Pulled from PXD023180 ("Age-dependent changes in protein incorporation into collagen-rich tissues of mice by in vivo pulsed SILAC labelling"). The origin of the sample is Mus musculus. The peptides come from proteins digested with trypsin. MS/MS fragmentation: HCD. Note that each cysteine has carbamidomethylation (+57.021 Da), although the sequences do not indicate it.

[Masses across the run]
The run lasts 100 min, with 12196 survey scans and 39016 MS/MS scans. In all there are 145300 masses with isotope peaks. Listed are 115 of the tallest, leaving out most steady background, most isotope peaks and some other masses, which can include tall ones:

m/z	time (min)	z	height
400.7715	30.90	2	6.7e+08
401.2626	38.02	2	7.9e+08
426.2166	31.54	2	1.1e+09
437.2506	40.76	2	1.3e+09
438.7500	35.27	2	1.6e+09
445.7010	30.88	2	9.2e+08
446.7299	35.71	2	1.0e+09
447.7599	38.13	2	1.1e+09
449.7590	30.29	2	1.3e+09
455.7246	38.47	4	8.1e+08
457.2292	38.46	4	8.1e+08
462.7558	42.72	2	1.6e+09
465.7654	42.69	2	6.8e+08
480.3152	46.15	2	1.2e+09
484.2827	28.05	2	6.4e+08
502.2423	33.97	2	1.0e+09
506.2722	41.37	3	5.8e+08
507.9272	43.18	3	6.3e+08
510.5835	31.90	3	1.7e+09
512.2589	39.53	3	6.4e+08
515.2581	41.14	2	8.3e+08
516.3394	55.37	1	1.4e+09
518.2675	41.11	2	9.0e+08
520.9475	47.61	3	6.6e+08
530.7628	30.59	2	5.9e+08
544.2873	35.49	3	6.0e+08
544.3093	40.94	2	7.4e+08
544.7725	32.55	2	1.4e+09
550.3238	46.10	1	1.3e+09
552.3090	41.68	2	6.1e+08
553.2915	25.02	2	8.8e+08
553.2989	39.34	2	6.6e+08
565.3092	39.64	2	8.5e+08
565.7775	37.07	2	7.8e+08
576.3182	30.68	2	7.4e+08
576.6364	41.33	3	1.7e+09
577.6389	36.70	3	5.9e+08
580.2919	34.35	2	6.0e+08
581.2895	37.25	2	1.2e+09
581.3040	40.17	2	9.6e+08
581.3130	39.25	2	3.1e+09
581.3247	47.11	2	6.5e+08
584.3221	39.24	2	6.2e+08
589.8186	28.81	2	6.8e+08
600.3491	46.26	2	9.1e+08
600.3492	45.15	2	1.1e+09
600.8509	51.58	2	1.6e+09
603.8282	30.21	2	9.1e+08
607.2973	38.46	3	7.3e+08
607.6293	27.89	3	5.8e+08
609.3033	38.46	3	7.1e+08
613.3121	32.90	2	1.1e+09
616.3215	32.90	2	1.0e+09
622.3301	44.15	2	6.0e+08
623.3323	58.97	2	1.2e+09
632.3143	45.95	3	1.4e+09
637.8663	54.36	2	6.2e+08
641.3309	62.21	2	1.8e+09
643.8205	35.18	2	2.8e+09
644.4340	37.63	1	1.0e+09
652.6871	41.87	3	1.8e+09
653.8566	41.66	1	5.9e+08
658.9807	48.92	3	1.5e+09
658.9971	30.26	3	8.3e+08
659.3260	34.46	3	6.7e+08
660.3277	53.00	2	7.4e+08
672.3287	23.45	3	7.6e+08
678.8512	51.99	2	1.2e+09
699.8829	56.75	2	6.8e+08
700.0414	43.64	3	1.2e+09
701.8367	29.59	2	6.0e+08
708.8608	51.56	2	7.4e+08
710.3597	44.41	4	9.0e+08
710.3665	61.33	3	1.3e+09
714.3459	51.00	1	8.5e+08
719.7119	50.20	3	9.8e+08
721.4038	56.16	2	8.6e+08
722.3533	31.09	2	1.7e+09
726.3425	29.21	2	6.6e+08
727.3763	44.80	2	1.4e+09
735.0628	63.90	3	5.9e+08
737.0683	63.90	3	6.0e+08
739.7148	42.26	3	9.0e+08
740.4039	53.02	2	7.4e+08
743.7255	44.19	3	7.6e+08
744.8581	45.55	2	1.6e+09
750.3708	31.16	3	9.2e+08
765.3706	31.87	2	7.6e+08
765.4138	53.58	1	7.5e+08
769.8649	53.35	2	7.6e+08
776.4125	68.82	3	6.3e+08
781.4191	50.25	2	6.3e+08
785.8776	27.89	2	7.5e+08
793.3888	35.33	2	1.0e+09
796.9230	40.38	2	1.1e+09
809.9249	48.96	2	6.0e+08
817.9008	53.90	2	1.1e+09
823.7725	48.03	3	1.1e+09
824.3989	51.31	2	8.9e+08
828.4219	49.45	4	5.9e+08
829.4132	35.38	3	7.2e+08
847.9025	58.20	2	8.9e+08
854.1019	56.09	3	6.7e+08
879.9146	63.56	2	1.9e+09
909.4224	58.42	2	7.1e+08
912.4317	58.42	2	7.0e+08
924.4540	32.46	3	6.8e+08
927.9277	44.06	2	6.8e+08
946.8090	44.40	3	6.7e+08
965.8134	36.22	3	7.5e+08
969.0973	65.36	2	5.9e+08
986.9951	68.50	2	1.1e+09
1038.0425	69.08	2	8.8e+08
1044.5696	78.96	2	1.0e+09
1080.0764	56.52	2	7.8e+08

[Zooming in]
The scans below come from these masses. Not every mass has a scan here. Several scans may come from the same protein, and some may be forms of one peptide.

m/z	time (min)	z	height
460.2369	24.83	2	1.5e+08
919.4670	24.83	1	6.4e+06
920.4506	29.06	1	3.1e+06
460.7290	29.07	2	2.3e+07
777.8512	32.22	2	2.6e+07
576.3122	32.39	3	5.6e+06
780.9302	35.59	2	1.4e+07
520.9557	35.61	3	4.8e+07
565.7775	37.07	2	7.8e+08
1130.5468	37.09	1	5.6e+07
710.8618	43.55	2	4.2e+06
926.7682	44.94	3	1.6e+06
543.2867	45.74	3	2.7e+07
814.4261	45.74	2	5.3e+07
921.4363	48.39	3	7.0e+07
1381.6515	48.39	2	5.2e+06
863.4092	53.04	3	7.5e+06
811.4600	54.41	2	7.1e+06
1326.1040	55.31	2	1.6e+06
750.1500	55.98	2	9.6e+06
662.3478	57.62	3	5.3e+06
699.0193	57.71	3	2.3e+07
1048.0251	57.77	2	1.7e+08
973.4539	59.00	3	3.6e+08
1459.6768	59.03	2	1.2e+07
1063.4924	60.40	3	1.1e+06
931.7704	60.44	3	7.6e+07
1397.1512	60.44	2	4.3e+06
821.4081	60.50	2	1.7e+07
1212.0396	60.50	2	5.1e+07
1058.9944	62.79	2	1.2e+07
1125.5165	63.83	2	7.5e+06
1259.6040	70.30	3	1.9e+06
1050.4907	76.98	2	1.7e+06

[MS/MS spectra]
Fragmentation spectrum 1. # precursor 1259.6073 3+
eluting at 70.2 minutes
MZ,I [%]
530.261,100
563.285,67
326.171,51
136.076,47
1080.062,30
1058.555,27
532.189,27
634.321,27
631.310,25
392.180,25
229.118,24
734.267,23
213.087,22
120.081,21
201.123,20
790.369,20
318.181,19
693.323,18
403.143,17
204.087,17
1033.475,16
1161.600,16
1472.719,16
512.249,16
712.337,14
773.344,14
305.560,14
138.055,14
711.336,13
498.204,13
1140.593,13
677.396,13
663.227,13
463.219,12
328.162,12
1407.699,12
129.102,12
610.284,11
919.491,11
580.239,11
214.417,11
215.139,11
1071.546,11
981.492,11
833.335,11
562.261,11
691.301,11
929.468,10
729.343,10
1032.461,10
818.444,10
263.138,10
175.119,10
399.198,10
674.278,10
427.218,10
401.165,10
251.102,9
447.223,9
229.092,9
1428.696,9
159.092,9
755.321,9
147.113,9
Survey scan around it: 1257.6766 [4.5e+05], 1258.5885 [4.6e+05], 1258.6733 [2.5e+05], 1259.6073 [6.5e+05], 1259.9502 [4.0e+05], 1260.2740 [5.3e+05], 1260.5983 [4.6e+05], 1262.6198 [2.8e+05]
Fragment ions:
ion	m/z
y1+	147.113
y5+	563.285
y6+	634.321
y8+	818.444
y9+	919.491
y20++	1080.062
y27++	1428.696
b2+	229.118
b3+	392.180
b4+	463.219
b6+	691.301
b7+	790.369
y1-H2O+	129.102
y20-NH3++	1071.546
b6-NH3+	674.278
b7-NH3+	773.344
a2+	201.123
int NNV	328.162
int ANNV	399.198
imm(Y)	136.076
Proposed peptides:
  DLYANNVMSGGTTMYPGIADR[+0.9840]MQKEITALAPSTMK (doubtful)
  DLYANNVMSGGTTMYPGIADRMQ[+0.9840]KEITALAPSTMK (doubtful)
The site of the modification is ambiguous.
From: Actin, alpha skeletal muscle (Acta1, P68134), if the peptide is right

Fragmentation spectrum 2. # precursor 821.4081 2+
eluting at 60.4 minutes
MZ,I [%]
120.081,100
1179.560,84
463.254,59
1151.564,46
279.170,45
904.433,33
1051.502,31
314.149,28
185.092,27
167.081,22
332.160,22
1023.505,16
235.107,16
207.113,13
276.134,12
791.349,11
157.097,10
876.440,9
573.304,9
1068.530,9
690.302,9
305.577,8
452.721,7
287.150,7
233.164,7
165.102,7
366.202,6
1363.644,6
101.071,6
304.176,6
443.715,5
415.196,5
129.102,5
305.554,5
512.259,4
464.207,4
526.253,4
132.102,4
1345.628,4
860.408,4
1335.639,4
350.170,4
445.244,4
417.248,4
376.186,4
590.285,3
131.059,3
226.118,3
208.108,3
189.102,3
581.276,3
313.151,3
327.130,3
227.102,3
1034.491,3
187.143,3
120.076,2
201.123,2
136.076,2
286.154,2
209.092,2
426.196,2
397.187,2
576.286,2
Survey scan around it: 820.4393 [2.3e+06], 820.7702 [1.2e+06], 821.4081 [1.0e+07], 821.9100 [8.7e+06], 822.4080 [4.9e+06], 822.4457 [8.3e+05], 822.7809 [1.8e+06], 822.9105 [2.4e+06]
Fragment ions:
ion	m/z
y1+	132.102
y2+	279.170
y3+	366.202
y4+	463.254
b2+	304.176
b3+	464.207
b5+	690.302
b6+	791.349
b7+	904.433
b7++	452.721
b8+	1051.502
b8++	526.253
b9+	1179.560
b9++	590.285
b11+	1363.644
y4-H2O+	445.244
y5-H2O+	573.304
b2-NH3+	287.150
b7-H2O++	443.715
b9-H2O++	581.276
b11-H2O+	1345.628
a7+	876.440
a8+	1023.505
a9+	1151.564
int PS-CO	157.097
int PS-H2O	167.081
int PS	185.092
int SF-CO	207.113
int PE-H2O	209.092
int QP	226.118
int PE	227.102
int SF	235.107
int FQ	276.134
int QPS	313.151
int PSF-H2O	314.149
int PSF	332.160
imm(Q)	101.071
imm(F)	120.081
Proposed peptides:
  FRCPETLFQPSFI (confident)
From: Actin, alpha skeletal muscle (Acta1, P68134) (or a close relative)

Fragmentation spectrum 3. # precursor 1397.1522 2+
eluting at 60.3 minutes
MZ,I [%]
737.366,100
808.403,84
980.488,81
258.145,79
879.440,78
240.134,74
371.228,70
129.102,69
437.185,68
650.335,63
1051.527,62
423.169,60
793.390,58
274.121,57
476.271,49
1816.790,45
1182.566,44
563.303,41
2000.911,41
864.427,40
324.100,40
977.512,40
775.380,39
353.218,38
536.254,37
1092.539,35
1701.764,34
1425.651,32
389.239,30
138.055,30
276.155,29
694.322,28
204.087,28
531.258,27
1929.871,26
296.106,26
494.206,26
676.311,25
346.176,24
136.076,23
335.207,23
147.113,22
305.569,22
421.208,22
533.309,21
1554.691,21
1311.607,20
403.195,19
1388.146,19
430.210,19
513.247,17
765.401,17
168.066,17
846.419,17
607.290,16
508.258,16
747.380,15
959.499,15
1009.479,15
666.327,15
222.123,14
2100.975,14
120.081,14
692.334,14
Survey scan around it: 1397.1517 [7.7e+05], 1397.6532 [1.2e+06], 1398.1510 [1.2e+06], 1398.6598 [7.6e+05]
Fragment ions:
ion	m/z
y1+	147.113
y2+	276.155
y3+	389.239
y4+	476.271
y5+	563.303
y6+	650.335
y7+	737.366
y8+	808.403
y9+	879.440
y10+	980.488
y11+	1051.527
y12+	1182.566
y13+	1311.607
y14+	1425.651
y15+	1554.691
y16+	1701.764
y17+	1816.790
y18+	1929.871
y19+	2000.911
b2+	258.145
b3+	371.228
b4+	531.258
b5+	694.322
b6+	793.390
b7+	864.427
b8+	977.512
b9+	1092.539
y1-H2O+	129.102
b2-H2O+	240.134
b3-H2O+	353.218
b4-H2O+	513.247
b5-H2O+	676.311
b6-H2O+	775.380
b7-H2O+	846.419
b8-H2O+	959.499
a5+	666.327
parent-H2O++	1388.146
int LC	274.121
int CY-CO	296.106
int CY	324.100
int CYV	423.169
int LCY	437.185
int CYVA	494.206
int LCYV	536.254
imm(F)	120.081
imm(Y)	136.076
Proposed peptides:
  EKLCYVALDFENEMATAASSSSLEK (confident)
From: Actin, alpha skeletal muscle (Acta1, P68134) (or a close relative)

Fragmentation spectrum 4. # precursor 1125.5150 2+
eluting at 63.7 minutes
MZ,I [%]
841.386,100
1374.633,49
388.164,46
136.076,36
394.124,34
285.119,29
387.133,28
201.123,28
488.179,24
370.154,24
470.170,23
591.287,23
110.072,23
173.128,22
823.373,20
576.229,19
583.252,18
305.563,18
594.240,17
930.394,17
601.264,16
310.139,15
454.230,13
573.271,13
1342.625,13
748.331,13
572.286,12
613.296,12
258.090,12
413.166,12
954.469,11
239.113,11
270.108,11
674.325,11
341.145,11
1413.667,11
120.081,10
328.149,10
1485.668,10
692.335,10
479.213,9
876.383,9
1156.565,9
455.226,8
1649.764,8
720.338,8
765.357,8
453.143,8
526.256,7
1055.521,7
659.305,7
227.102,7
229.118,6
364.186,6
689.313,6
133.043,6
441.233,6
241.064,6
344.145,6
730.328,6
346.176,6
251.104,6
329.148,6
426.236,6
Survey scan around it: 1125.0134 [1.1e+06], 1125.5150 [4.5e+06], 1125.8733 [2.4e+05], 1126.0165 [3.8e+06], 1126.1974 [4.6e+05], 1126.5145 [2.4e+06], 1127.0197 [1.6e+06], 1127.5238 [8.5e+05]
Fragment ions:
ion	m/z
y2+	285.119
y4+	455.226
y5+	526.256
y6+	613.296
y9+	930.394
y13+	1374.633
y15+	1649.764
b2+	258.090
b3+	387.133
b4+	488.179
b5+	601.264
b6+	748.331
b7+	876.383
y14-NH3+	1485.668
b4-H2O+	470.170
b5-H2O+	583.252
b6-H2O+	730.328
a1+	133.043
a5+	573.271
a6+	720.338
int PET-H2O	310.139
int PET	328.149
int PETL	441.233
imm(H)	110.072
imm(F)	120.081
Proposed peptides:
  CPETLFQPSFIGMESAGIHE (confident)
From: Actin, alpha skeletal muscle (Acta1, P68134) (or a close relative)

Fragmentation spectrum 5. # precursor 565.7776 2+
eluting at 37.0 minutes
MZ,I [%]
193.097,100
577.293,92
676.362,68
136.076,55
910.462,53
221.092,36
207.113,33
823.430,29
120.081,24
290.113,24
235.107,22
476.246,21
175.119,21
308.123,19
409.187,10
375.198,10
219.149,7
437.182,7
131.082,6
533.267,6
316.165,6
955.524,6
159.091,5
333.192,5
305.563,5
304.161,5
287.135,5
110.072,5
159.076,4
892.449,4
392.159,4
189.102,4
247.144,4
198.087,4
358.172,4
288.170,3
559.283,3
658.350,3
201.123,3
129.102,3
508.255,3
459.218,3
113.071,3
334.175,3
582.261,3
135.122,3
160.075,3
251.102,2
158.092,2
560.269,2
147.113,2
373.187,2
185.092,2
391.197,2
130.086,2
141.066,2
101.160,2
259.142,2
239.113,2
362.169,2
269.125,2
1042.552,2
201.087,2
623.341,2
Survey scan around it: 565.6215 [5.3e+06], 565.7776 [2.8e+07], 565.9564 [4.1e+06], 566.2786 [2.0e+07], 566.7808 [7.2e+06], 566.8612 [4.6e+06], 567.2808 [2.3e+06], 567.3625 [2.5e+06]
Fragment ions:
ion	m/z
y1+	175.119
y2+	304.161
y3+	375.198
y4+	476.246
y5+	577.293
y6+	676.362
y7+	823.430
y8+	910.462
b2+	221.092
b3+	308.123
y1-NH3+	158.092
y2-NH3+	287.135
y3-NH3+	358.172
y4-NH3+	459.218
y5-H2O+	559.283
y5-NH3+	560.269
y6-H2O+	658.350
y8-H2O+	892.449
b3-H2O+	290.113
b4-H2O+	437.182
a2+	193.097
int AE	201.087
int VT	201.123
int SF-CO	207.113
int FV-CO	219.149
int SF	235.107
int FV	247.144
int YS	251.102
int SFV-H2O	316.165
int SFV	334.175
imm(F)	120.081
imm(Y)	136.076
Proposed peptides:
  GYSFVTTAER (confident)
From: Actin, alpha skeletal muscle (Acta1, P68134) (or a close relative)

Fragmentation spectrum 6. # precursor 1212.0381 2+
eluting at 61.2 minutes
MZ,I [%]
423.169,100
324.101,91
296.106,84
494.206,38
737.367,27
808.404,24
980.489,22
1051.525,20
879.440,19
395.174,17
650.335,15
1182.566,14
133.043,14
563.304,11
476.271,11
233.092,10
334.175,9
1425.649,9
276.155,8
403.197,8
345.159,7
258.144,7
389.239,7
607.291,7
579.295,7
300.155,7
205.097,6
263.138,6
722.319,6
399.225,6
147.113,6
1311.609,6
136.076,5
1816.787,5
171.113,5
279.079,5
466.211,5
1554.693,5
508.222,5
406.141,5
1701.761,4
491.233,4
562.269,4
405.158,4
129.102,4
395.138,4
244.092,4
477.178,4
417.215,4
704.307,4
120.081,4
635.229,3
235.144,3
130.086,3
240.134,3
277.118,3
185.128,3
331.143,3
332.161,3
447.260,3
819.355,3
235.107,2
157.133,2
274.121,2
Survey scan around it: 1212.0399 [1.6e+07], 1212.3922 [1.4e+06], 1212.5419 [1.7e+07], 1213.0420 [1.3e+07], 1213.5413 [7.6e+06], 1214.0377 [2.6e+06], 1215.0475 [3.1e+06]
Compared with scan 3, this peptide measures about 370.23 Da lighter. The peaks in common include that scan's y10+, y11+, y12+, y13+, y14+, y15+, y16+ and y17+. Moved by the same mass: scan 3's b5+ to 324.101 (b2+ here), b6+ to 423.169 (b3+ here), b7+ to 494.206 (b4+ here), b8+ to 607.291 (b5+ here), b9+ to 722.319 (b6+ here).
Fragment ions:
ion	m/z
y1+	147.113
y2+	276.155
y3+	389.239
y4+	476.271
y5+	563.304
y6+	650.335
y7+	737.367
y8+	808.404
y9+	879.440
y10+	980.489
y11+	1051.525
y12+	1182.566
y13+	1311.609
y14+	1425.649
y15+	1554.693
y16+	1701.761
y17+	1816.787
b2+	324.101
b3+	423.169
b4+	494.206
b5+	607.291
b6+	722.319
y1-H2O+	129.102
y1-NH3+	130.086
y2-H2O+	258.144
b3-H2O+	405.158
b6-H2O+	704.307
a1+	133.043
a2+	296.106
a3+	395.174
a4+	466.211
a5+	579.295
int AL-CO	157.133
int VA	171.113
int AL	185.128
int YV-CO	235.144
int EN	244.092
int YV	263.138
int FE	277.118
int ALD	300.155
int YVA	334.175
int VALD	399.225
int YVAL	447.260
imm(F)	120.081
imm(Y)	136.076
Proposed peptides:
  CYVALDFENEMATAASSSSLEK (confident)
From: Actin, alpha skeletal muscle (Acta1, P68134) (or a close relative)

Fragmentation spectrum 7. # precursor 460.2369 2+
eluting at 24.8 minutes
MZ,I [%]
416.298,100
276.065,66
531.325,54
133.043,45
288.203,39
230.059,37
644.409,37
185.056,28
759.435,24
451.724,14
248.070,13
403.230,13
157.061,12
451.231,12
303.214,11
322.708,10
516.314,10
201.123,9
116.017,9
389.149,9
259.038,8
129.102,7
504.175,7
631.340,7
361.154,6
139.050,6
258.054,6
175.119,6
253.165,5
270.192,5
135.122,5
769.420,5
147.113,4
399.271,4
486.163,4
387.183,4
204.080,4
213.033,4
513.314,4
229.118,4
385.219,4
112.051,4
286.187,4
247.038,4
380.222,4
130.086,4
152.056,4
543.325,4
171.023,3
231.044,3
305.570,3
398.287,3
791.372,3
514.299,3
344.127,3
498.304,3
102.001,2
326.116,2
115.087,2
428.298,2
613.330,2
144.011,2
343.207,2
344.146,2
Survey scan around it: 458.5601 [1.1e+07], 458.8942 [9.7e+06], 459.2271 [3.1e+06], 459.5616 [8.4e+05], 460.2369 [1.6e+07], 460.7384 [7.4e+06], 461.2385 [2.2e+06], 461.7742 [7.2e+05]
Fragment ions:
ion	m/z
y1+	147.113
y2+	303.214
y3+	416.298
y4+	531.325
y5+	644.409
y5++	322.708
y6+	759.435
y6++	380.222
b2+	276.065
b3+	389.149
b4+	504.175
b6++	387.183
y1-H2O+	129.102
y1-NH3+	130.086
y2-NH3+	286.187
y3-H2O+	398.287
y3-NH3+	399.271
y4-H2O+	513.314
y4-NH3+	514.299
b2-H2O+	258.054
b4-H2O+	486.163
a1+	133.043
a2+	248.070
a3+	361.154
parent-H2O++	451.231
parent-NH3++	451.724
int DI-CO	201.123
int DI	229.118
int IR	270.192
int DID	344.146
int DIR	385.219
int IDIR	498.304
Proposed peptides:
  CDIDIRK (confident)
From: Actin, alpha skeletal muscle (Acta1, P68134) (or a close relative)

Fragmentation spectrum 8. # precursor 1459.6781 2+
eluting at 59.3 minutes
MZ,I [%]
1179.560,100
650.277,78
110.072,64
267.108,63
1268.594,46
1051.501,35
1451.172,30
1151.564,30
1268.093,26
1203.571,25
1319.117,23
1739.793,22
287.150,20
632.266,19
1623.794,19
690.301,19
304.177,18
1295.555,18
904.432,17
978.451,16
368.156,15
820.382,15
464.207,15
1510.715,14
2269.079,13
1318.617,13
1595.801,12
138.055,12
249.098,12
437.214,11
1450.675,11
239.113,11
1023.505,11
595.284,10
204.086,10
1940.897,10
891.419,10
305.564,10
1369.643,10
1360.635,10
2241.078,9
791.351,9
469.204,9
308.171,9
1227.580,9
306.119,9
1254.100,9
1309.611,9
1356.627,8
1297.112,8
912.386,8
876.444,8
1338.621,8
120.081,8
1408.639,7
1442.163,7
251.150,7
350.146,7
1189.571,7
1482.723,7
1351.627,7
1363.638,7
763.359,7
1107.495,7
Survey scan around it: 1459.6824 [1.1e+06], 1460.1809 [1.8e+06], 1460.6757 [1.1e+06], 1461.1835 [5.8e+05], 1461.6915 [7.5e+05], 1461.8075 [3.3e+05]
Relative to scan 2, the neutral mass is about 1276.54 Da heavier. The peaks in common include scan 2's b2+, b3+, b5+, b6+, b7+, b8+, b9+ and b11+. Shifted by that mass: scan 2's y1+ to 1408.639 (y13+ here), y4+ to 1739.793 (y16+ here).
Fragment ions:
ion	m/z
y5+	650.277
y6+	763.359
y7+	820.382
y8+	891.419
y9+	978.451
y10+	1107.495
y12+	1295.555
y13+	1408.639
y16+	1739.793
b2+	304.177
b3+	464.207
b5+	690.301
b6+	791.351
b7+	904.432
b8+	1051.501
b9+	1179.560
b11+	1363.638
b12+	1510.715
b13+	1623.794
b16+	1940.897
b20+	2269.079
b21++	1203.571
b22++	1268.093
b23++	1318.617
y5-H2O+	632.266
b2-NH3+	287.150
b23-H2O++	1309.611
b24-NH3++	1360.635
a7+	876.444
a8+	1023.505
a9+	1151.564
a12+	1482.723
a13+	1595.801
a20+	2241.078
parent-H2O++	1450.675
parent-NH3++	1451.172
int HE-CO	239.113
int HE-H2O	249.098
int IH	251.150
int HE	267.108
int GIH	308.171
int HET-H2O	350.146
int HET	368.156
int GIHE	437.214
int HETT	469.204
imm(H)	110.072
imm(F)	120.081
b22++ M+1	1268.594
b23++ M+1	1319.117
Proposed peptides:
  FRCPETLFQPSFIGMESAGIHETTY (confident)
From: Actin, alpha skeletal muscle (Acta1, P68134) (or a close relative)

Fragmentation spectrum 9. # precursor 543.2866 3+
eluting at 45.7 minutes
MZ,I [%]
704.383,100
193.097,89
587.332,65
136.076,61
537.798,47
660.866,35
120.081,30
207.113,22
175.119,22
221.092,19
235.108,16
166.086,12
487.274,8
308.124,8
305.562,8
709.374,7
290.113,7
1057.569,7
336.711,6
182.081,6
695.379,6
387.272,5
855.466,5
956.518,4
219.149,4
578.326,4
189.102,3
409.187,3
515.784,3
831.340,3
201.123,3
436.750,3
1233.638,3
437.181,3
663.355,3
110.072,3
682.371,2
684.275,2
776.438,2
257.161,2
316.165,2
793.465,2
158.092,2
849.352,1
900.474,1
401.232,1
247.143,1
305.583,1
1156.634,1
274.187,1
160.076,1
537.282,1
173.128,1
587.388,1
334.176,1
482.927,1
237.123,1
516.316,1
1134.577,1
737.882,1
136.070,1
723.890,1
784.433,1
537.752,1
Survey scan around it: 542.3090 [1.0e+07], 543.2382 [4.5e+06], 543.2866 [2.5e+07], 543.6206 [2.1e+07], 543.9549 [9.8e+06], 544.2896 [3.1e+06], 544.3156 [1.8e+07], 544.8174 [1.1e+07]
Against scan 5, the neutral mass is about 497.30 Da heavier. Shared peaks include scan 5's b2+, b3+ and y1+.
Fragment ions:
ion	m/z
y1+	175.119
y2+	274.187
y3+	387.272
y4+	516.316
y5++	336.711
y6++	401.232
y7++	436.750
y8++	487.274
y9++	537.798
y10++	587.332
y11++	660.866
y12++	704.383
b2+	221.092
b3+	308.124
y1-NH3+	158.092
y2-NH3+	257.161
y6-NH3+	784.433
y7-NH3+	855.466
y8-NH3+	956.518
y9-NH3+	1057.569
y10-NH3+	1156.634
y10-H2O++	578.326
y12-H2O++	695.379
b3-H2O+	290.113
b4-H2O+	437.181
a2+	193.097
parent-H2O+++	537.282
int VT-CO	173.128
int VT	201.123
int SF-CO	207.113
int FV-CO	219.149
int SF	235.108
int FV	247.143
int SFV-H2O	316.165
int SFV	334.176
imm(F)	120.081
imm(Y)	136.076
Proposed peptides:
  GYSFVTTAEREIVR (confident)
From: Actin, alpha skeletal muscle (Acta1, P68134) (or a close relative)

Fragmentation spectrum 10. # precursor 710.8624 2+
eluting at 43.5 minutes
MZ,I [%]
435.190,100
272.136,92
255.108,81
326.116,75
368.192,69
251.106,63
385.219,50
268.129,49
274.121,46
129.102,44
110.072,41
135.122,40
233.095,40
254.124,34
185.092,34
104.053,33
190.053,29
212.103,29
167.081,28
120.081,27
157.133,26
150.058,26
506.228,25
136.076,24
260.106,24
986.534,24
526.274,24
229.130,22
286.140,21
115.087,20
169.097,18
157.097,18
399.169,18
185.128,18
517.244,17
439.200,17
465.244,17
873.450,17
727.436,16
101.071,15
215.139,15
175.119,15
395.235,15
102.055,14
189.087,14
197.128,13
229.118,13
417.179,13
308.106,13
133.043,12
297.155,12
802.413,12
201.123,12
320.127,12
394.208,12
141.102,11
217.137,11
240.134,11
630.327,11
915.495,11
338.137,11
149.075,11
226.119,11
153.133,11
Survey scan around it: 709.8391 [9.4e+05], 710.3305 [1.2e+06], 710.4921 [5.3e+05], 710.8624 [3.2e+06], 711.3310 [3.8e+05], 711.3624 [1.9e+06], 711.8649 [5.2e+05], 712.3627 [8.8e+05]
Fragment ions:
ion	m/z
y1+	150.058
y2+	251.106
y3+	338.137
y4+	435.190
y5+	506.228
b2+	260.106
b4+	517.244
b5+	630.327
b7+	802.413
b8+	915.495
b9+	986.534
y2-H2O+	233.095
y3-H2O+	320.127
y4-H2O+	417.179
int PST-H2O	268.129
int PST	286.140
imm(Q)	101.071
imm(E)	102.055
imm(M)	104.053
Proposed peptides:
  MQKEITALAPSTM (confident)
From: Actin, alpha skeletal muscle (Acta1, P68134) (or a close relative)

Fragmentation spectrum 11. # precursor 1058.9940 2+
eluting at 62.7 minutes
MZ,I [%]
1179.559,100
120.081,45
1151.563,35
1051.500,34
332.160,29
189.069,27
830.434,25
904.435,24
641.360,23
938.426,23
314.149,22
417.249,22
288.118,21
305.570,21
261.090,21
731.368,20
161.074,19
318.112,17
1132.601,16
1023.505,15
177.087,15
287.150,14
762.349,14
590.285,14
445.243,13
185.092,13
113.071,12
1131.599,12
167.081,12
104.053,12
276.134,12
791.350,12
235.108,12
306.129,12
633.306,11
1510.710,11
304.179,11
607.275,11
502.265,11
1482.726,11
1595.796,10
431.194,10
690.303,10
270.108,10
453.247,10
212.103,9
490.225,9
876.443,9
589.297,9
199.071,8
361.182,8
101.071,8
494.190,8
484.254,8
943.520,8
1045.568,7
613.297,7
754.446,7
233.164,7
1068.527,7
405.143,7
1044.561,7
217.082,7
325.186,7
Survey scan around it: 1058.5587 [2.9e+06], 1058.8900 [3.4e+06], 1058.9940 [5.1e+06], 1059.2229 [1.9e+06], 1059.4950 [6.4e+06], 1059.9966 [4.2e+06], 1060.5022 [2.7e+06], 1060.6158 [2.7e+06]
Compared with scan 2, this peptide measures about 475.17 Da heavier. Recurring here: that scan's b2+, b5+, b6+, b7+, b8+, b9+ and b9++. Shifted by that mass: that scan's y1+ to 607.275 (y6+ here), y4+ to 938.426 (y9+ here).
Fragment ions:
ion	m/z
y2+	177.087
y3+	306.129
y5+	494.190
y6+	607.275
y9+	938.426
b2+	304.179
b5+	690.303
b6+	791.350
b7+	904.435
b8+	1051.500
b9+	1179.559
b9++	590.285
b12+	1510.710
y3-H2O+	288.118
b2-NH3+	287.150
a7+	876.443
a8+	1023.505
a9+	1151.563
a12+	1482.726
int PSF-H2O	314.149
int GME	318.112
int PSF	332.160
int GMES	405.143
int IGME	431.194
int PSFI	445.243
int PSFIG	502.265
int PSFIGM	633.306
imm(Q)	101.071
imm(M)	104.053
imm(F)	120.081
Proposed peptides:
  FRCPETLFQPSFIGMESA (confident)
From: Actin, alpha skeletal muscle (Acta1, P68134) (or a close relative)

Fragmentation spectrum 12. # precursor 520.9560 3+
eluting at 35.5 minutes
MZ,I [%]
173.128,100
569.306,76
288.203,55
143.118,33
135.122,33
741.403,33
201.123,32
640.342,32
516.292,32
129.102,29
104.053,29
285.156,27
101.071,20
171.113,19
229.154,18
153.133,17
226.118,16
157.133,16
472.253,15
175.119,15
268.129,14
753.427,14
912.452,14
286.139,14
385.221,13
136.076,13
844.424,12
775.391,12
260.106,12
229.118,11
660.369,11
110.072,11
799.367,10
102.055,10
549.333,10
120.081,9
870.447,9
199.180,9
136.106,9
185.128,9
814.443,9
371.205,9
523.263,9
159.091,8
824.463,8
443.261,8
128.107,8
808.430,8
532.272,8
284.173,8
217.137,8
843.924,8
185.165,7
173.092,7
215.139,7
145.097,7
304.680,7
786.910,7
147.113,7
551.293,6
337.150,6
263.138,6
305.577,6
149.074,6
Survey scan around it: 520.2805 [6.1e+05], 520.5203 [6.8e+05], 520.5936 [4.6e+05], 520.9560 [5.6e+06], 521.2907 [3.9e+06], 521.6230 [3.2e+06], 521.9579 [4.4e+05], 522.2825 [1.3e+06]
Fragment ions:
ion	m/z
y1+	153.133
y2+	284.173
y3+	385.221
y4+	472.253
y5+	569.306
y5++	285.156
y6+	640.342
y7+	753.427
y8+	824.463
b2+	260.106
b4+	523.263
b7+	808.430
y1-H2O+	135.122
y1-NH3+	136.106
y5-H2O+	551.293
int PST-H2O	268.129
int PST	286.139
imm(Q)	101.071
imm(E)	102.055
imm(M)	104.053
Proposed peptides:
  MQK[+6.0201]EITALAPSTMK[+6.0201] (confident)
From: Actin, alpha skeletal muscle (Acta1, P68134) (or a close relative)

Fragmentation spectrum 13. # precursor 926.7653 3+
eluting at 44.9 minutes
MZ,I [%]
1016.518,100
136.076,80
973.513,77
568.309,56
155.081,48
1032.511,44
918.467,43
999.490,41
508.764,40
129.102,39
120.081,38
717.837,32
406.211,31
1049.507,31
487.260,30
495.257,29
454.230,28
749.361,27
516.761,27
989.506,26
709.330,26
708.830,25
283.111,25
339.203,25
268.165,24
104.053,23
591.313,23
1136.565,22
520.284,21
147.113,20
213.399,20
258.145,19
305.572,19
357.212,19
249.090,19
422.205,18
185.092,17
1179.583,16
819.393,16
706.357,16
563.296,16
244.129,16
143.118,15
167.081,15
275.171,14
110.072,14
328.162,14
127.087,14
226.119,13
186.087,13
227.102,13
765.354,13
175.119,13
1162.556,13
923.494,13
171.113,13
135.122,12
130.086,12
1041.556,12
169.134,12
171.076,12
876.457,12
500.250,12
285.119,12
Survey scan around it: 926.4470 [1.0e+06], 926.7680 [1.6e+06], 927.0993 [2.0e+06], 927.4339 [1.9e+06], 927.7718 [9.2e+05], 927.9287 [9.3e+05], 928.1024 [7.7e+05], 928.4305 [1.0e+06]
Fragment ions:
ion	m/z
y1+	147.113
y2+	275.171
y3+	406.211
y4+	563.296
y6+	749.361
y9+	1016.518
y9++	508.764
y10+	1179.583
b2+	244.129
b3+	357.212
b5+	591.313
b7+	819.393
b8+	918.467
b9+	1049.507
y1-H2O+	129.102
y1-NH3+	130.086
y2-NH3+	258.145
y9-NH3+	999.490
y9-NH3++	500.250
y10-NH3+	1162.556
b2-H2O+	226.119
b2-NH3+	227.102
b3-H2O+	339.203
b14-H2O++	717.837
int PG-CO	127.087
int GI-CO	143.118
int PG	155.081
int GI	171.113
int AN	186.087
int TM[+15.9949]	249.090
int PGI	268.165
int NNV	328.162
int PGIAD	454.230
imm(M)	104.053
imm(Y)	136.076
Proposed peptides:
  KDLYANNVMSGGTTM[+15.9949]YPGIADR[+0.9840]MQK (fairly confident)
From: Actin, alpha skeletal muscle (Acta1, P68134)

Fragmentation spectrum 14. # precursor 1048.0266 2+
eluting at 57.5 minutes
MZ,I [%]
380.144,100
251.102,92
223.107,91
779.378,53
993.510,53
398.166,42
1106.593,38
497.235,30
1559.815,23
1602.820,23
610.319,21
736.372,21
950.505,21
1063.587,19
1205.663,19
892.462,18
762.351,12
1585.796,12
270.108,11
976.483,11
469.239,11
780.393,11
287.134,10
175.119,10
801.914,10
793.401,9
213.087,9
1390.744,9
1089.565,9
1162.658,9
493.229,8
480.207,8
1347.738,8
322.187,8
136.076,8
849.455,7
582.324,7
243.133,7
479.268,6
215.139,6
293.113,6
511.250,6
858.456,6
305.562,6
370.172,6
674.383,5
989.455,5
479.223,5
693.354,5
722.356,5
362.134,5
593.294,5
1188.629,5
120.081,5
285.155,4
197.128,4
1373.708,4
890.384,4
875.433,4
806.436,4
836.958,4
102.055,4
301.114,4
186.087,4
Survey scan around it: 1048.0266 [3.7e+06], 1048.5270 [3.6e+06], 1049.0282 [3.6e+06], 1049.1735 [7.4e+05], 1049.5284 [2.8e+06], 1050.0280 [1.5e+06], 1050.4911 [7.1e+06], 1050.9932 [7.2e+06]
Fragment ions:
ion	m/z
y1+	175.119
y2+	322.187
y3+	479.268
y5+	722.356
y6+	779.378
y7+	892.462
y8+	993.510
y9+	1106.593
y10+	1205.663
y12+	1390.744
y14+	1602.820
y14++	801.914
y15++	858.456
b2+	251.102
b3+	380.144
b4+	493.229
b8+	890.384
b9+	989.455
y6-NH3+	762.351
y7-NH3+	875.433
y8-NH3+	976.483
y9-NH3+	1089.565
y10-NH3+	1188.629
y14-NH3+	1585.796
y14-NH3++	793.401
y15-H2O++	849.455
b3-H2O+	362.134
a2+	223.107
int GQ	186.087
int IT-H2O	197.128
int PD	213.087
int IT	215.139
int EL	243.133
int PDG	270.108
int GQV	285.155
int ER[+0.9840]	287.134
int YE	293.113
int DGQ	301.114
int PDGQ	398.166
int PDGQV	497.235
int PDGQVI	610.319
imm(E)	102.055
imm(F)	120.081
imm(Y)	136.076
Proposed peptides:
  SYELPDGQVITIGNER[+0.9840]FR (fairly confident)
From: Actin, alpha skeletal muscle (Acta1, P68134) (or a close relative)

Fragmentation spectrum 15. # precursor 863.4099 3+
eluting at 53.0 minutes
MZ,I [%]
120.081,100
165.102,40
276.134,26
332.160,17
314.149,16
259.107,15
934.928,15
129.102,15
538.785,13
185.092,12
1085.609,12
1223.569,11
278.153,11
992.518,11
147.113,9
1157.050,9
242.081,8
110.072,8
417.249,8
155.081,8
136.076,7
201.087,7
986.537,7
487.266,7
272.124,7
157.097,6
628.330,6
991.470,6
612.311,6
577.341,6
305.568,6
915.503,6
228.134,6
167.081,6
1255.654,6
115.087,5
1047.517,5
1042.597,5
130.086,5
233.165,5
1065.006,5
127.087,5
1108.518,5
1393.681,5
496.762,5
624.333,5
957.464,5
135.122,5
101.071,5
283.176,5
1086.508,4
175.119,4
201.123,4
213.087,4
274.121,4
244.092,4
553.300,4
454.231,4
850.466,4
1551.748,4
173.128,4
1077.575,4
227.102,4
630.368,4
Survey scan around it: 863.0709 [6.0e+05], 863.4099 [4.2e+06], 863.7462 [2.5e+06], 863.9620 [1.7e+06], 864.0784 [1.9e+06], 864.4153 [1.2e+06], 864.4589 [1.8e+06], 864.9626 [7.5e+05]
Fragment ions:
ion	m/z
y1+	147.113
y2+	278.153
y8+	957.464
y9+	1086.508
y10+	1223.569
y12+	1393.681
y14+	1551.748
y17++	934.928
y18++	991.470
y19++	1065.006
y20++	1108.518
y21++	1157.050
b2+	276.134
y1-H2O+	129.102
y1-NH3+	130.086
b2-NH3+	259.107
int PS-CO	157.097
int PS-H2O	167.081
int SI-CO	173.128
int PS	185.092
int SI	201.123
int PSF-H2O	314.149
int PSF	332.160
imm(Q)	101.071
imm(H)	110.072
imm(F)	120.081
imm(Y)	136.076
Proposed peptides:
  FQPSFIGMESAGIHETTYNSIMK (confident)
From: Actin, alpha skeletal muscle (Acta1, P68134) (or a close relative)

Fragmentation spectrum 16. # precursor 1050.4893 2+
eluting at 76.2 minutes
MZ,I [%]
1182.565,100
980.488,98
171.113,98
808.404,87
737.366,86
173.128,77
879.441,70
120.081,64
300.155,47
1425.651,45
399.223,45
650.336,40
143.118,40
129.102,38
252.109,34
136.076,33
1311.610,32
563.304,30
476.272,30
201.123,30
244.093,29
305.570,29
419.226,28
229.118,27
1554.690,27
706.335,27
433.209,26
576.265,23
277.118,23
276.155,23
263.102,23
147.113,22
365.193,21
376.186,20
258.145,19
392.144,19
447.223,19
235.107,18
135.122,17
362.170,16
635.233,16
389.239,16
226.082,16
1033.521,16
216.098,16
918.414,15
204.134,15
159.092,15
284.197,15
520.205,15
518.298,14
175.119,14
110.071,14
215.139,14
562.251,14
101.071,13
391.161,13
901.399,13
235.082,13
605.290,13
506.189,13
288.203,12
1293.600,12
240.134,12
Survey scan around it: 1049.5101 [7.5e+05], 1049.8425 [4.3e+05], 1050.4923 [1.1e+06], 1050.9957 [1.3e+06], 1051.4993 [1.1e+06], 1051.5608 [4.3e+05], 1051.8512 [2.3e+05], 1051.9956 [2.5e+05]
Against scan 6, the neutral mass is about 323.10 Da lighter. Recurring here: scan 6's y7+, y8+, y9+, y10+, y12+, y13+, y14+ and y15+. Moved by the same mass: that scan's b4+ to 171.113 (b2+ here), b5+ to 284.197 (b3+ here), b6+ to 399.223 (b4+ here).
Fragment ions:
ion	m/z
y1+	147.113
y2+	276.155
y3+	389.239
y4+	476.272
y5+	563.304
y6+	650.336
y7+	737.366
y8+	808.404
y9+	879.441
y10+	980.488
y12+	1182.565
y13+	1311.610
y14+	1425.651
y15+	1554.690
b2+	171.113
b3+	284.197
b4+	399.223
b8+	918.414
y1-H2O+	129.102
y2-H2O+	258.145
y11-H2O+	1033.521
y13-H2O+	1293.600
b8-NH3+	901.399
a2+	143.118
int SL-CO	173.128
int SL	201.123
int EN-CO	216.098
int EN-H2O	226.082
int LD	229.118
int DF-CO	235.107
int EN	244.093
int DF	263.102
int FE	277.118
int ALD	300.155
int LDF	376.186
int FEN	391.161
int DFE	392.144
int ALDF	447.223
int DFEN	506.189
int FENE	520.205
imm(F)	120.081
Proposed peptides:
  VALDFENEMATAASSSSLEK (confident)
From: Actin, alpha skeletal muscle (Acta1, P68134) (or a close relative)

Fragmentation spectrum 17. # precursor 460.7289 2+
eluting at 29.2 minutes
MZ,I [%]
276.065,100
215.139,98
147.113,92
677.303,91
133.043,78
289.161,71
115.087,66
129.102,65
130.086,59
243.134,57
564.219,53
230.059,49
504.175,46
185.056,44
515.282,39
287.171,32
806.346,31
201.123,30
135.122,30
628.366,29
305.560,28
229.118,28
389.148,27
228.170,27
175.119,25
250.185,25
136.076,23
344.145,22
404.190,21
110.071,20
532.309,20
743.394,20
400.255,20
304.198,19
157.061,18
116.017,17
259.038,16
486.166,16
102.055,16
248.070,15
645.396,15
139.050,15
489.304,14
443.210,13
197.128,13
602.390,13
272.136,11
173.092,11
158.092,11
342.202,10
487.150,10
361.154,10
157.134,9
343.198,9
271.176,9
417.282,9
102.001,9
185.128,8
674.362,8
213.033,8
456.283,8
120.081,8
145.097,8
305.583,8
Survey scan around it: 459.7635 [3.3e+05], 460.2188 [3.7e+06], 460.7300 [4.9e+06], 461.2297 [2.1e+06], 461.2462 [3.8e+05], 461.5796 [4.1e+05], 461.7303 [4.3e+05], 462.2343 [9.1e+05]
Against scan 7, this peptide measures about 0.98 Da heavier. The peaks in common include that scan's b2+, b3+, b4+ and y1+. Shifted by that mass: that scan's y2+ to 304.198, y3+ to 417.282, y4+ to 532.309, y5+ to 645.396.
Fragment ions:
ion	m/z
y1+	147.113
y2+	304.198
y3+	417.282
y4+	532.309
y5+	645.396
b2+	276.065
b3+	389.148
b4+	504.175
y1-H2O+	129.102
y1-NH3+	130.086
y2-NH3+	287.171
y3-NH3+	400.255
y4-NH3+	515.282
y5-NH3+	628.366
y6-NH3+	743.394
b4-H2O+	486.166
a1+	133.043
a2+	248.070
a3+	361.154
int IDI	342.202
int DID	344.145
Proposed peptides:
  CDIDIR[+0.9840]K (fairly confident)
From: Actin, alpha skeletal muscle (Acta1, P68134) (or a close relative)

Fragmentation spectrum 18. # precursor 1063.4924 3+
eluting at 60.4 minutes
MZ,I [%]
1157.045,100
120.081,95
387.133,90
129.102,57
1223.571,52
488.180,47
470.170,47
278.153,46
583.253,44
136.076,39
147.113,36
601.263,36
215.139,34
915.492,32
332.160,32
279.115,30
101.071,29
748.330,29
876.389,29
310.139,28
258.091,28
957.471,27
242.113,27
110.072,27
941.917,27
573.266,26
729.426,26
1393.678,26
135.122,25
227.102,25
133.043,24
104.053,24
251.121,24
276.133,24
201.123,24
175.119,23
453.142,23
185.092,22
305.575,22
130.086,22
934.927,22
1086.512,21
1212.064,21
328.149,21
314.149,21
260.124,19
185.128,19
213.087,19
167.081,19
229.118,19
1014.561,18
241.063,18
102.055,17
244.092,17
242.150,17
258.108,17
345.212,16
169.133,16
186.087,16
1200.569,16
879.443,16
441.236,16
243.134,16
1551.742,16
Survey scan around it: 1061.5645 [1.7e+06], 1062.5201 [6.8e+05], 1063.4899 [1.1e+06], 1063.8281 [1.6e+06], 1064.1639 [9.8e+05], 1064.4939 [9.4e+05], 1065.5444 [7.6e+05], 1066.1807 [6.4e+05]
Compared with scan 15, the neutral mass is about 600.25 Da heavier. Shared peaks include that scan's y2+, y8+, y9+, y10+, y12+, y14+, y17++ and y21++. Moved by the same mass: that scan's b2+ to 876.389 (b7+ here).
Fragment ions:
ion	m/z
y1+	147.113
y2+	278.153
y8+	957.471
y9+	1086.512
y10+	1223.571
y12+	1393.678
y14+	1551.742
y17++	934.927
y21++	1157.045
b2+	258.091
b3+	387.133
b4+	488.180
b5+	601.263
b6+	748.330
b7+	876.389
y1-H2O+	129.102
y1-NH3+	130.086
y22-H2O++	1212.064
b4-H2O+	470.170
b5-H2O+	583.253
a1+	133.043
a5+	573.266
int PS-H2O	167.081
int PS	185.092
int SI	201.123
int TL	215.139
int PE	227.102
int AGI	242.150
int FQ	276.133
int PET-H2O	310.139
int PSF-H2O	314.149
int PET	328.149
int PSF	332.160
int PETL	441.236
imm(Q)	101.071
imm(E)	102.055
imm(M)	104.053
imm(H)	110.072
imm(F)	120.081
imm(Y)	136.076
Proposed peptides:
  CPETLFQPSFIGMESAGIHETTYNSIMK (confident)
From: Actin, alpha skeletal muscle (Acta1, P68134) (or a close relative)

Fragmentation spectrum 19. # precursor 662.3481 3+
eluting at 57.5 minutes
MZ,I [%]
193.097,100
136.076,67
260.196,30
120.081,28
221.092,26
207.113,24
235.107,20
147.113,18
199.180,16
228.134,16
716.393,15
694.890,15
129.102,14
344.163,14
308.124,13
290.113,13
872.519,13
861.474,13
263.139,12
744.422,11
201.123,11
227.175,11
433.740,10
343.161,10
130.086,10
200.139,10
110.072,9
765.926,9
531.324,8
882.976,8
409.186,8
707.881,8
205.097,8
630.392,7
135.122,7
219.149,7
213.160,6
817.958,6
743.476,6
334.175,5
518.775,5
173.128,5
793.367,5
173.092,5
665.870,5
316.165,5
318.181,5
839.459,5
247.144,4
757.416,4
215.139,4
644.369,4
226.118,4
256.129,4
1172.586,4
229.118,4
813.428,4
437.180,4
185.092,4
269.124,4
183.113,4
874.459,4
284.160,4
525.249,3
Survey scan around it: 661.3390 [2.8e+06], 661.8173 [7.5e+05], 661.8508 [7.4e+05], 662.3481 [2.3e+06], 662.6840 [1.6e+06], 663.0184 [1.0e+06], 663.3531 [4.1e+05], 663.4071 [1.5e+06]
Compared with scan 9, this peptide measures about 357.18 Da heavier. Recurring here: scan 9's b2+ and b3+. Shifted by that mass, divided by the ion's charge: scan 9's y8++ to 665.870 (y11++ here), y9++ to 716.393 (y12++ here), y10++ to 765.926 (y13++ here), y11++ to 839.459 (y14++ here), y12++ to 882.976 (y15++ here).
Fragment ions:
ion	m/z
y1+	147.113
y2+	260.196
y4+	531.324
y5+	630.392
y6+	743.476
y7+	872.519
y11++	665.870
y12++	716.393
y13++	765.926
y14++	839.459
y15++	882.976
b2+	221.092
b3+	308.124
y1-H2O+	129.102
y1-NH3+	130.086
y12-NH3++	707.881
y13-NH3++	757.416
y15-NH3++	874.459
b3-H2O+	290.113
b4-H2O+	437.180
a2+	193.097
int TA	173.092
int VT-CO	173.128
int VT-H2O	183.113
int VT	201.123
int SF-CO	207.113
int IV	213.160
int FV-CO	219.149
int DI	229.118
int SF	235.107
int FV	247.144
int SFV-H2O	316.165
int SFV	334.175
imm(F)	120.081
imm(Y)	136.076
Proposed peptides:
  GYSFVTTAER[+0.9840]EIVRDIK (leaning)
From: Actin, alpha skeletal muscle (Acta1, P68134) (or a close relative), if the peptide is right

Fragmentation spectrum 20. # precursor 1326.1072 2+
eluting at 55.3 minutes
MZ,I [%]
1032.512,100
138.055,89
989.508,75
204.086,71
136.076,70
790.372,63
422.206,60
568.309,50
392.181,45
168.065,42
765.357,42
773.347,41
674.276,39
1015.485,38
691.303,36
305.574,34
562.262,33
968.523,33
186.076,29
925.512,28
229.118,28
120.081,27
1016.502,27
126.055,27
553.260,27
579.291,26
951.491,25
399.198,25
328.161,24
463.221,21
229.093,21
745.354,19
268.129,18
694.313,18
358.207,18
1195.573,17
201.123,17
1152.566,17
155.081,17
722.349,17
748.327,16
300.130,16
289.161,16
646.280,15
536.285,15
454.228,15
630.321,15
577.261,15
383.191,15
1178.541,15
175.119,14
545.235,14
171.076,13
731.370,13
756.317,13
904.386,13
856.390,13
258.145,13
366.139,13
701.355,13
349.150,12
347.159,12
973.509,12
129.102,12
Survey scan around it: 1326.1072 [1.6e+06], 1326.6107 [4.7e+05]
Fragment ions:
ion	m/z
y4+	579.291
y5+	694.313
y6+	765.357
y9+	1032.512
y10+	1195.573
b2+	229.118
b3+	392.181
b4+	463.221
b5+	577.261
b6+	691.303
b7+	790.372
y1-H2O+	129.102
y2-H2O+	258.145
y4-NH3+	562.262
y5-CH4SO+	630.321
y6-CH4SO+	701.355
y6-NH3+	748.327
y9-NH3+	1015.485
y10-NH3+	1178.541
y16-H2O++	856.390
b6-NH3+	674.276
b7-NH3+	773.347
b8-NH3+	904.386
a2+	201.123
int ANN	300.130
int NNV	328.161
int YAN	349.150
int ANNV	399.198
int PGIAD	454.228
imm(Y)	136.076
Proposed peptides:
  DLYANNVMSGGTTMYPGIADRM[+15.9949]Q[+0.9840]K via the M+1 peak (fairly confident)
From: Actin, alpha skeletal muscle (Acta1, P68134)

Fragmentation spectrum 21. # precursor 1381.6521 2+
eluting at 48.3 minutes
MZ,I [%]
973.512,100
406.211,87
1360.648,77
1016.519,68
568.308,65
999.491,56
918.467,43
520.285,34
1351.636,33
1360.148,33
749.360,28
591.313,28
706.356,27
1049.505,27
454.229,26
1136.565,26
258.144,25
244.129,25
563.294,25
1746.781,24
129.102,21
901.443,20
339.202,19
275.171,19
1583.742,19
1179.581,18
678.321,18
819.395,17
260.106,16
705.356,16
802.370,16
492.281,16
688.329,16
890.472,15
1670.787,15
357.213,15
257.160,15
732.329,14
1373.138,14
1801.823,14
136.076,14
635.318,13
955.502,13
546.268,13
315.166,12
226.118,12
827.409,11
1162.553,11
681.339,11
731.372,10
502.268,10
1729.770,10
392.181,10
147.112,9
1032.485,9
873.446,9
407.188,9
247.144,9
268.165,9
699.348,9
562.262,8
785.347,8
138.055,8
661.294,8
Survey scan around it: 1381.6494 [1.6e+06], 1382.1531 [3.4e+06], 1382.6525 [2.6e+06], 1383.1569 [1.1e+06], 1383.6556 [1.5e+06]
Compared with scan 13, the neutral mass is about 15.98 Da lighter. Recurring here: scan 13's b9+, y1+, y2+, y3+, y4+, y6+, y9+ and y10+.
Fragment ions:
ion	m/z
y1+	147.112
y2+	275.171
y3+	406.211
y4+	563.294
y5+	678.321
y6+	749.360
y9+	1016.519
y10+	1179.581
b2+	244.129
b3+	357.213
b5+	591.313
b6+	705.356
b7+	819.395
b8+	918.467
b9+	1049.505
b13+	1351.636
b16+	1746.781
y1-H2O+	129.102
y2-H2O+	257.160
y2-NH3+	258.144
y4-NH3+	546.268
y5-NH3+	661.294
y6-NH3+	732.329
y9-NH3+	999.491
y10-NH3+	1162.553
b2-H2O+	226.118
b3-H2O+	339.202
b4-H2O+	502.268
b6-NH3+	688.329
b7-NH3+	802.370
b8-NH3+	901.443
b9-NH3+	1032.485
a8+	890.472
parent-NH3++	1373.138
int MQ	260.106
int PGI	268.165
int DLY	392.181
int PGIAD	454.229
imm(Y)	136.076
Proposed peptides:
  KDLYANNVMSGGTTMYPGIADR[+0.9840]MQK (fairly confident)
From: Actin, alpha skeletal muscle (Acta1, P68134)

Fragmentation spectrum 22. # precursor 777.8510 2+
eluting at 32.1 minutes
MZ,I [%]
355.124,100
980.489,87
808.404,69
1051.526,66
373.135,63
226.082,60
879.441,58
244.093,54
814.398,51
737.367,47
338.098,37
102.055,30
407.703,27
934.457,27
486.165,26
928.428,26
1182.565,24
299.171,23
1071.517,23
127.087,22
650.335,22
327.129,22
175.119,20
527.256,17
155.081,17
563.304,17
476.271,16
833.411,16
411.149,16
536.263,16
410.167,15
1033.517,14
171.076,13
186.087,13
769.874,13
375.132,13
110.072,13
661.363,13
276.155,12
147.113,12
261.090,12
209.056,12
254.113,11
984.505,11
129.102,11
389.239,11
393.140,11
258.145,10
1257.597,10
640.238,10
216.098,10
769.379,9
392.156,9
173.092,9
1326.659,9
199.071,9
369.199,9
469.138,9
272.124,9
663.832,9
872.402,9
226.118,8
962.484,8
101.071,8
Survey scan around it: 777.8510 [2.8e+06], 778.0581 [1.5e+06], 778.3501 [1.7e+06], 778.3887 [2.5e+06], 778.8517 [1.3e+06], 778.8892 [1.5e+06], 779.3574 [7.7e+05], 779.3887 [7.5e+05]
Against scan 16, the neutral mass is about 545.28 Da lighter. Recurring here: scan 16's y4+, y5+, y6+, y7+, y8+, y9+, y10+ and y12+. Shifted by that mass: scan 16's b8+ to 373.135 (b3+ here).
Fragment ions:
ion	m/z
y1+	147.113
y2+	276.155
y3+	389.239
y4+	476.271
y5+	563.304
y6+	650.335
y7+	737.367
y8+	808.404
y9+	879.441
y10+	980.489
y11+	1051.526
y12+	1182.565
b2+	244.093
b3+	373.135
y1-H2O+	129.102
y2-H2O+	258.145
y10-H2O+	962.484
y11-H2O+	1033.517
b2-H2O+	226.082
b3-H2O+	355.124
b4-H2O+	486.165
a1+	102.055
a2+	216.098
int AT-H2O	155.081
int AT	173.092
int EM	261.090
int NEM	375.132
Proposed peptides:
  ENEMATAASSSSLEK (confident)
From: Actin, alpha skeletal muscle (Acta1, P68134) (or a close relative)

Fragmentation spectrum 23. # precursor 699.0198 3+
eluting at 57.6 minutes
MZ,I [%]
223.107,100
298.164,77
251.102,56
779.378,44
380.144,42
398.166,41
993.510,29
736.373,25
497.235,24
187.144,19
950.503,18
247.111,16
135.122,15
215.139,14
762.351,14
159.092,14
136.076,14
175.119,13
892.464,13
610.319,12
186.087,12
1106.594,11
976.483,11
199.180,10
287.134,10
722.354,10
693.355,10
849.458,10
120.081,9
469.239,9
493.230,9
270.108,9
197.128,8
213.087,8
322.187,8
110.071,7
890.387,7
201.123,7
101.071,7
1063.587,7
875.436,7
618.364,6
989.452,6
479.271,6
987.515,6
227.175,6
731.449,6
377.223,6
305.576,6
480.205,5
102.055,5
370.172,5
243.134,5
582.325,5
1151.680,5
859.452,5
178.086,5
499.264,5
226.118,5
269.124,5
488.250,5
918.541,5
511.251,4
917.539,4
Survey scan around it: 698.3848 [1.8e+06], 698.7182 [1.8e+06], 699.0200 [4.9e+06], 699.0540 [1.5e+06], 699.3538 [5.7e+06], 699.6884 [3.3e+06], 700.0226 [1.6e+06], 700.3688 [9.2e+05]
Same neutral mass as scan 14, in a different charge state and at about the same time. The peaks in common include that scan's y1+, y2+, y3+, y5+, y6+, y7+, y8+ and y9+.
Fragment ions:
ion	m/z
y1+	175.119
y2+	322.187
y3+	479.271
y5+	722.354
y6+	779.378
y7+	892.464
y8+	993.510
y9+	1106.594
b2+	251.102
b3+	380.144
b4+	493.230
b8+	890.387
b9+	989.452
y6-NH3+	762.351
y7-NH3+	875.436
y8-NH3+	976.483
y8-H2O++	488.250
y15-H2O++	849.458
a2+	223.107
int GQ	186.087
int IT-CO	187.144
int IT-H2O	197.128
int PD	213.087
int IT	215.139
int EL	243.134
int ER[+0.9840]-H2O	269.124
int PDG	270.108
int ER[+0.9840]	287.134
int PDGQ	398.166
int PDGQV	497.235
int PDGQVI	610.319
imm(Q)	101.071
imm(E)	102.055
imm(F)	120.081
imm(Y)	136.076
Proposed peptides:
  SYELPDGQVITIGNER[+0.9840]FR (fairly confident)
From: Actin, alpha skeletal muscle (Acta1, P68134) (or a close relative)

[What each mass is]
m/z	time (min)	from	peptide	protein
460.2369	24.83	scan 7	CDIDIRK	Acta1 (or a close relative)
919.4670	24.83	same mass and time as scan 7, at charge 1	CDIDIRK	Acta1 (or a close relative)
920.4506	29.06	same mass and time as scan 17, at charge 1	CDIDIR[+0.9840]K	Acta1 (or a close relative)
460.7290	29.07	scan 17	CDIDIR[+0.9840]K	Acta1 (or a close relative)
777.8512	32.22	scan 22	ENEMATAASSSSLEK	Acta1 (or a close relative)
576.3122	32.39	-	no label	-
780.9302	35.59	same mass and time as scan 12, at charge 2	MQK[+6.0201]EITALAPSTMK[+6.0201]	Acta1 (or a close relative)
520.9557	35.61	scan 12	MQK[+6.0201]EITALAPSTMK[+6.0201]	Acta1 (or a close relative)
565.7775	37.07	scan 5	GYSFVTTAER	Acta1 (or a close relative)
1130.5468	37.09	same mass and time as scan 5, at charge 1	GYSFVTTAER	Acta1 (or a close relative)
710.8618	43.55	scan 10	MQKEITALAPSTM	Acta1 (or a close relative)
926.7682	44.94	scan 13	KDLYANNVMSGGTTM[+15.9949]YPGIADR[+0.9840]MQK	Acta1
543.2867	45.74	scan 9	GYSFVTTAEREIVR	Acta1 (or a close relative)
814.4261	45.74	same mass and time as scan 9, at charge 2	GYSFVTTAEREIVR	Acta1 (or a close relative)
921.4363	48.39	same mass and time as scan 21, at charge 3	KDLYANNVMSGGTTMYPGIADR[+0.9840]MQK	Acta1
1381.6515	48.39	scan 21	KDLYANNVMSGGTTMYPGIADR[+0.9840]MQK	Acta1
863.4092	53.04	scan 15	FQPSFIGMESAGIHETTYNSIMK	Acta1 (or a close relative)
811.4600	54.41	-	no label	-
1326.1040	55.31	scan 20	DLYANNVMSGGTTMYPGIADRM[+15.9949]Q[+0.9840]K via the M+1 peak	Acta1
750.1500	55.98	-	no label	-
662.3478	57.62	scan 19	GYSFVTTAER[+0.9840]EIVRDIK (uncertain)	Acta1 (or a close relative), if the peptide is right
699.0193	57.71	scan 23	SYELPDGQVITIGNER[+0.9840]FR	Acta1 (or a close relative)
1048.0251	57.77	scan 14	SYELPDGQVITIGNER[+0.9840]FR	Acta1 (or a close relative)
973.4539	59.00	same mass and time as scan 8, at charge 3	FRCPETLFQPSFIGMESAGIHETTY	Acta1 (or a close relative)
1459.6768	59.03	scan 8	FRCPETLFQPSFIGMESAGIHETTY	Acta1 (or a close relative)
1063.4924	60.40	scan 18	CPETLFQPSFIGMESAGIHETTYNSIMK	Acta1 (or a close relative)
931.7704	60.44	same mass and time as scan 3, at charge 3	EKLCYVALDFENEMATAASSSSLEK	Acta1 (or a close relative)
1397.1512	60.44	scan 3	EKLCYVALDFENEMATAASSSSLEK	Acta1 (or a close relative)
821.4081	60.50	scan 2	FRCPETLFQPSFI	Acta1 (or a close relative)
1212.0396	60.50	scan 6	CYVALDFENEMATAASSSSLEK	Acta1 (or a close relative)
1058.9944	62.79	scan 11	FRCPETLFQPSFIGMESA	Acta1 (or a close relative)
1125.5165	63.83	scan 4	CPETLFQPSFIGMESAGIHE	Acta1 (or a close relative)
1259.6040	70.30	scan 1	DLYANNVMSGGTTMYPGIADR[+0.9840]MQKEITALAPSTMK (only a guess)	Acta1, if the peptide is right
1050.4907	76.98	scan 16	VALDFENEMATAASSSSLEK	Acta1 (or a close relative)

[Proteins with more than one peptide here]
- Scans 2, 3, 4, 5, 6, 7, 8, 9, 10, 11, 12, 13, 14, 15, 16, 17, 18, 20, 21, 22 and 23: 18 peptides of Actin, alpha skeletal muscle (Acta1, P68134). These scans cover residues 199-212 and 216-328 of its 377 residues. 16 of the peptides could also come from a close relative. Scans 1 and 19 may belong here too.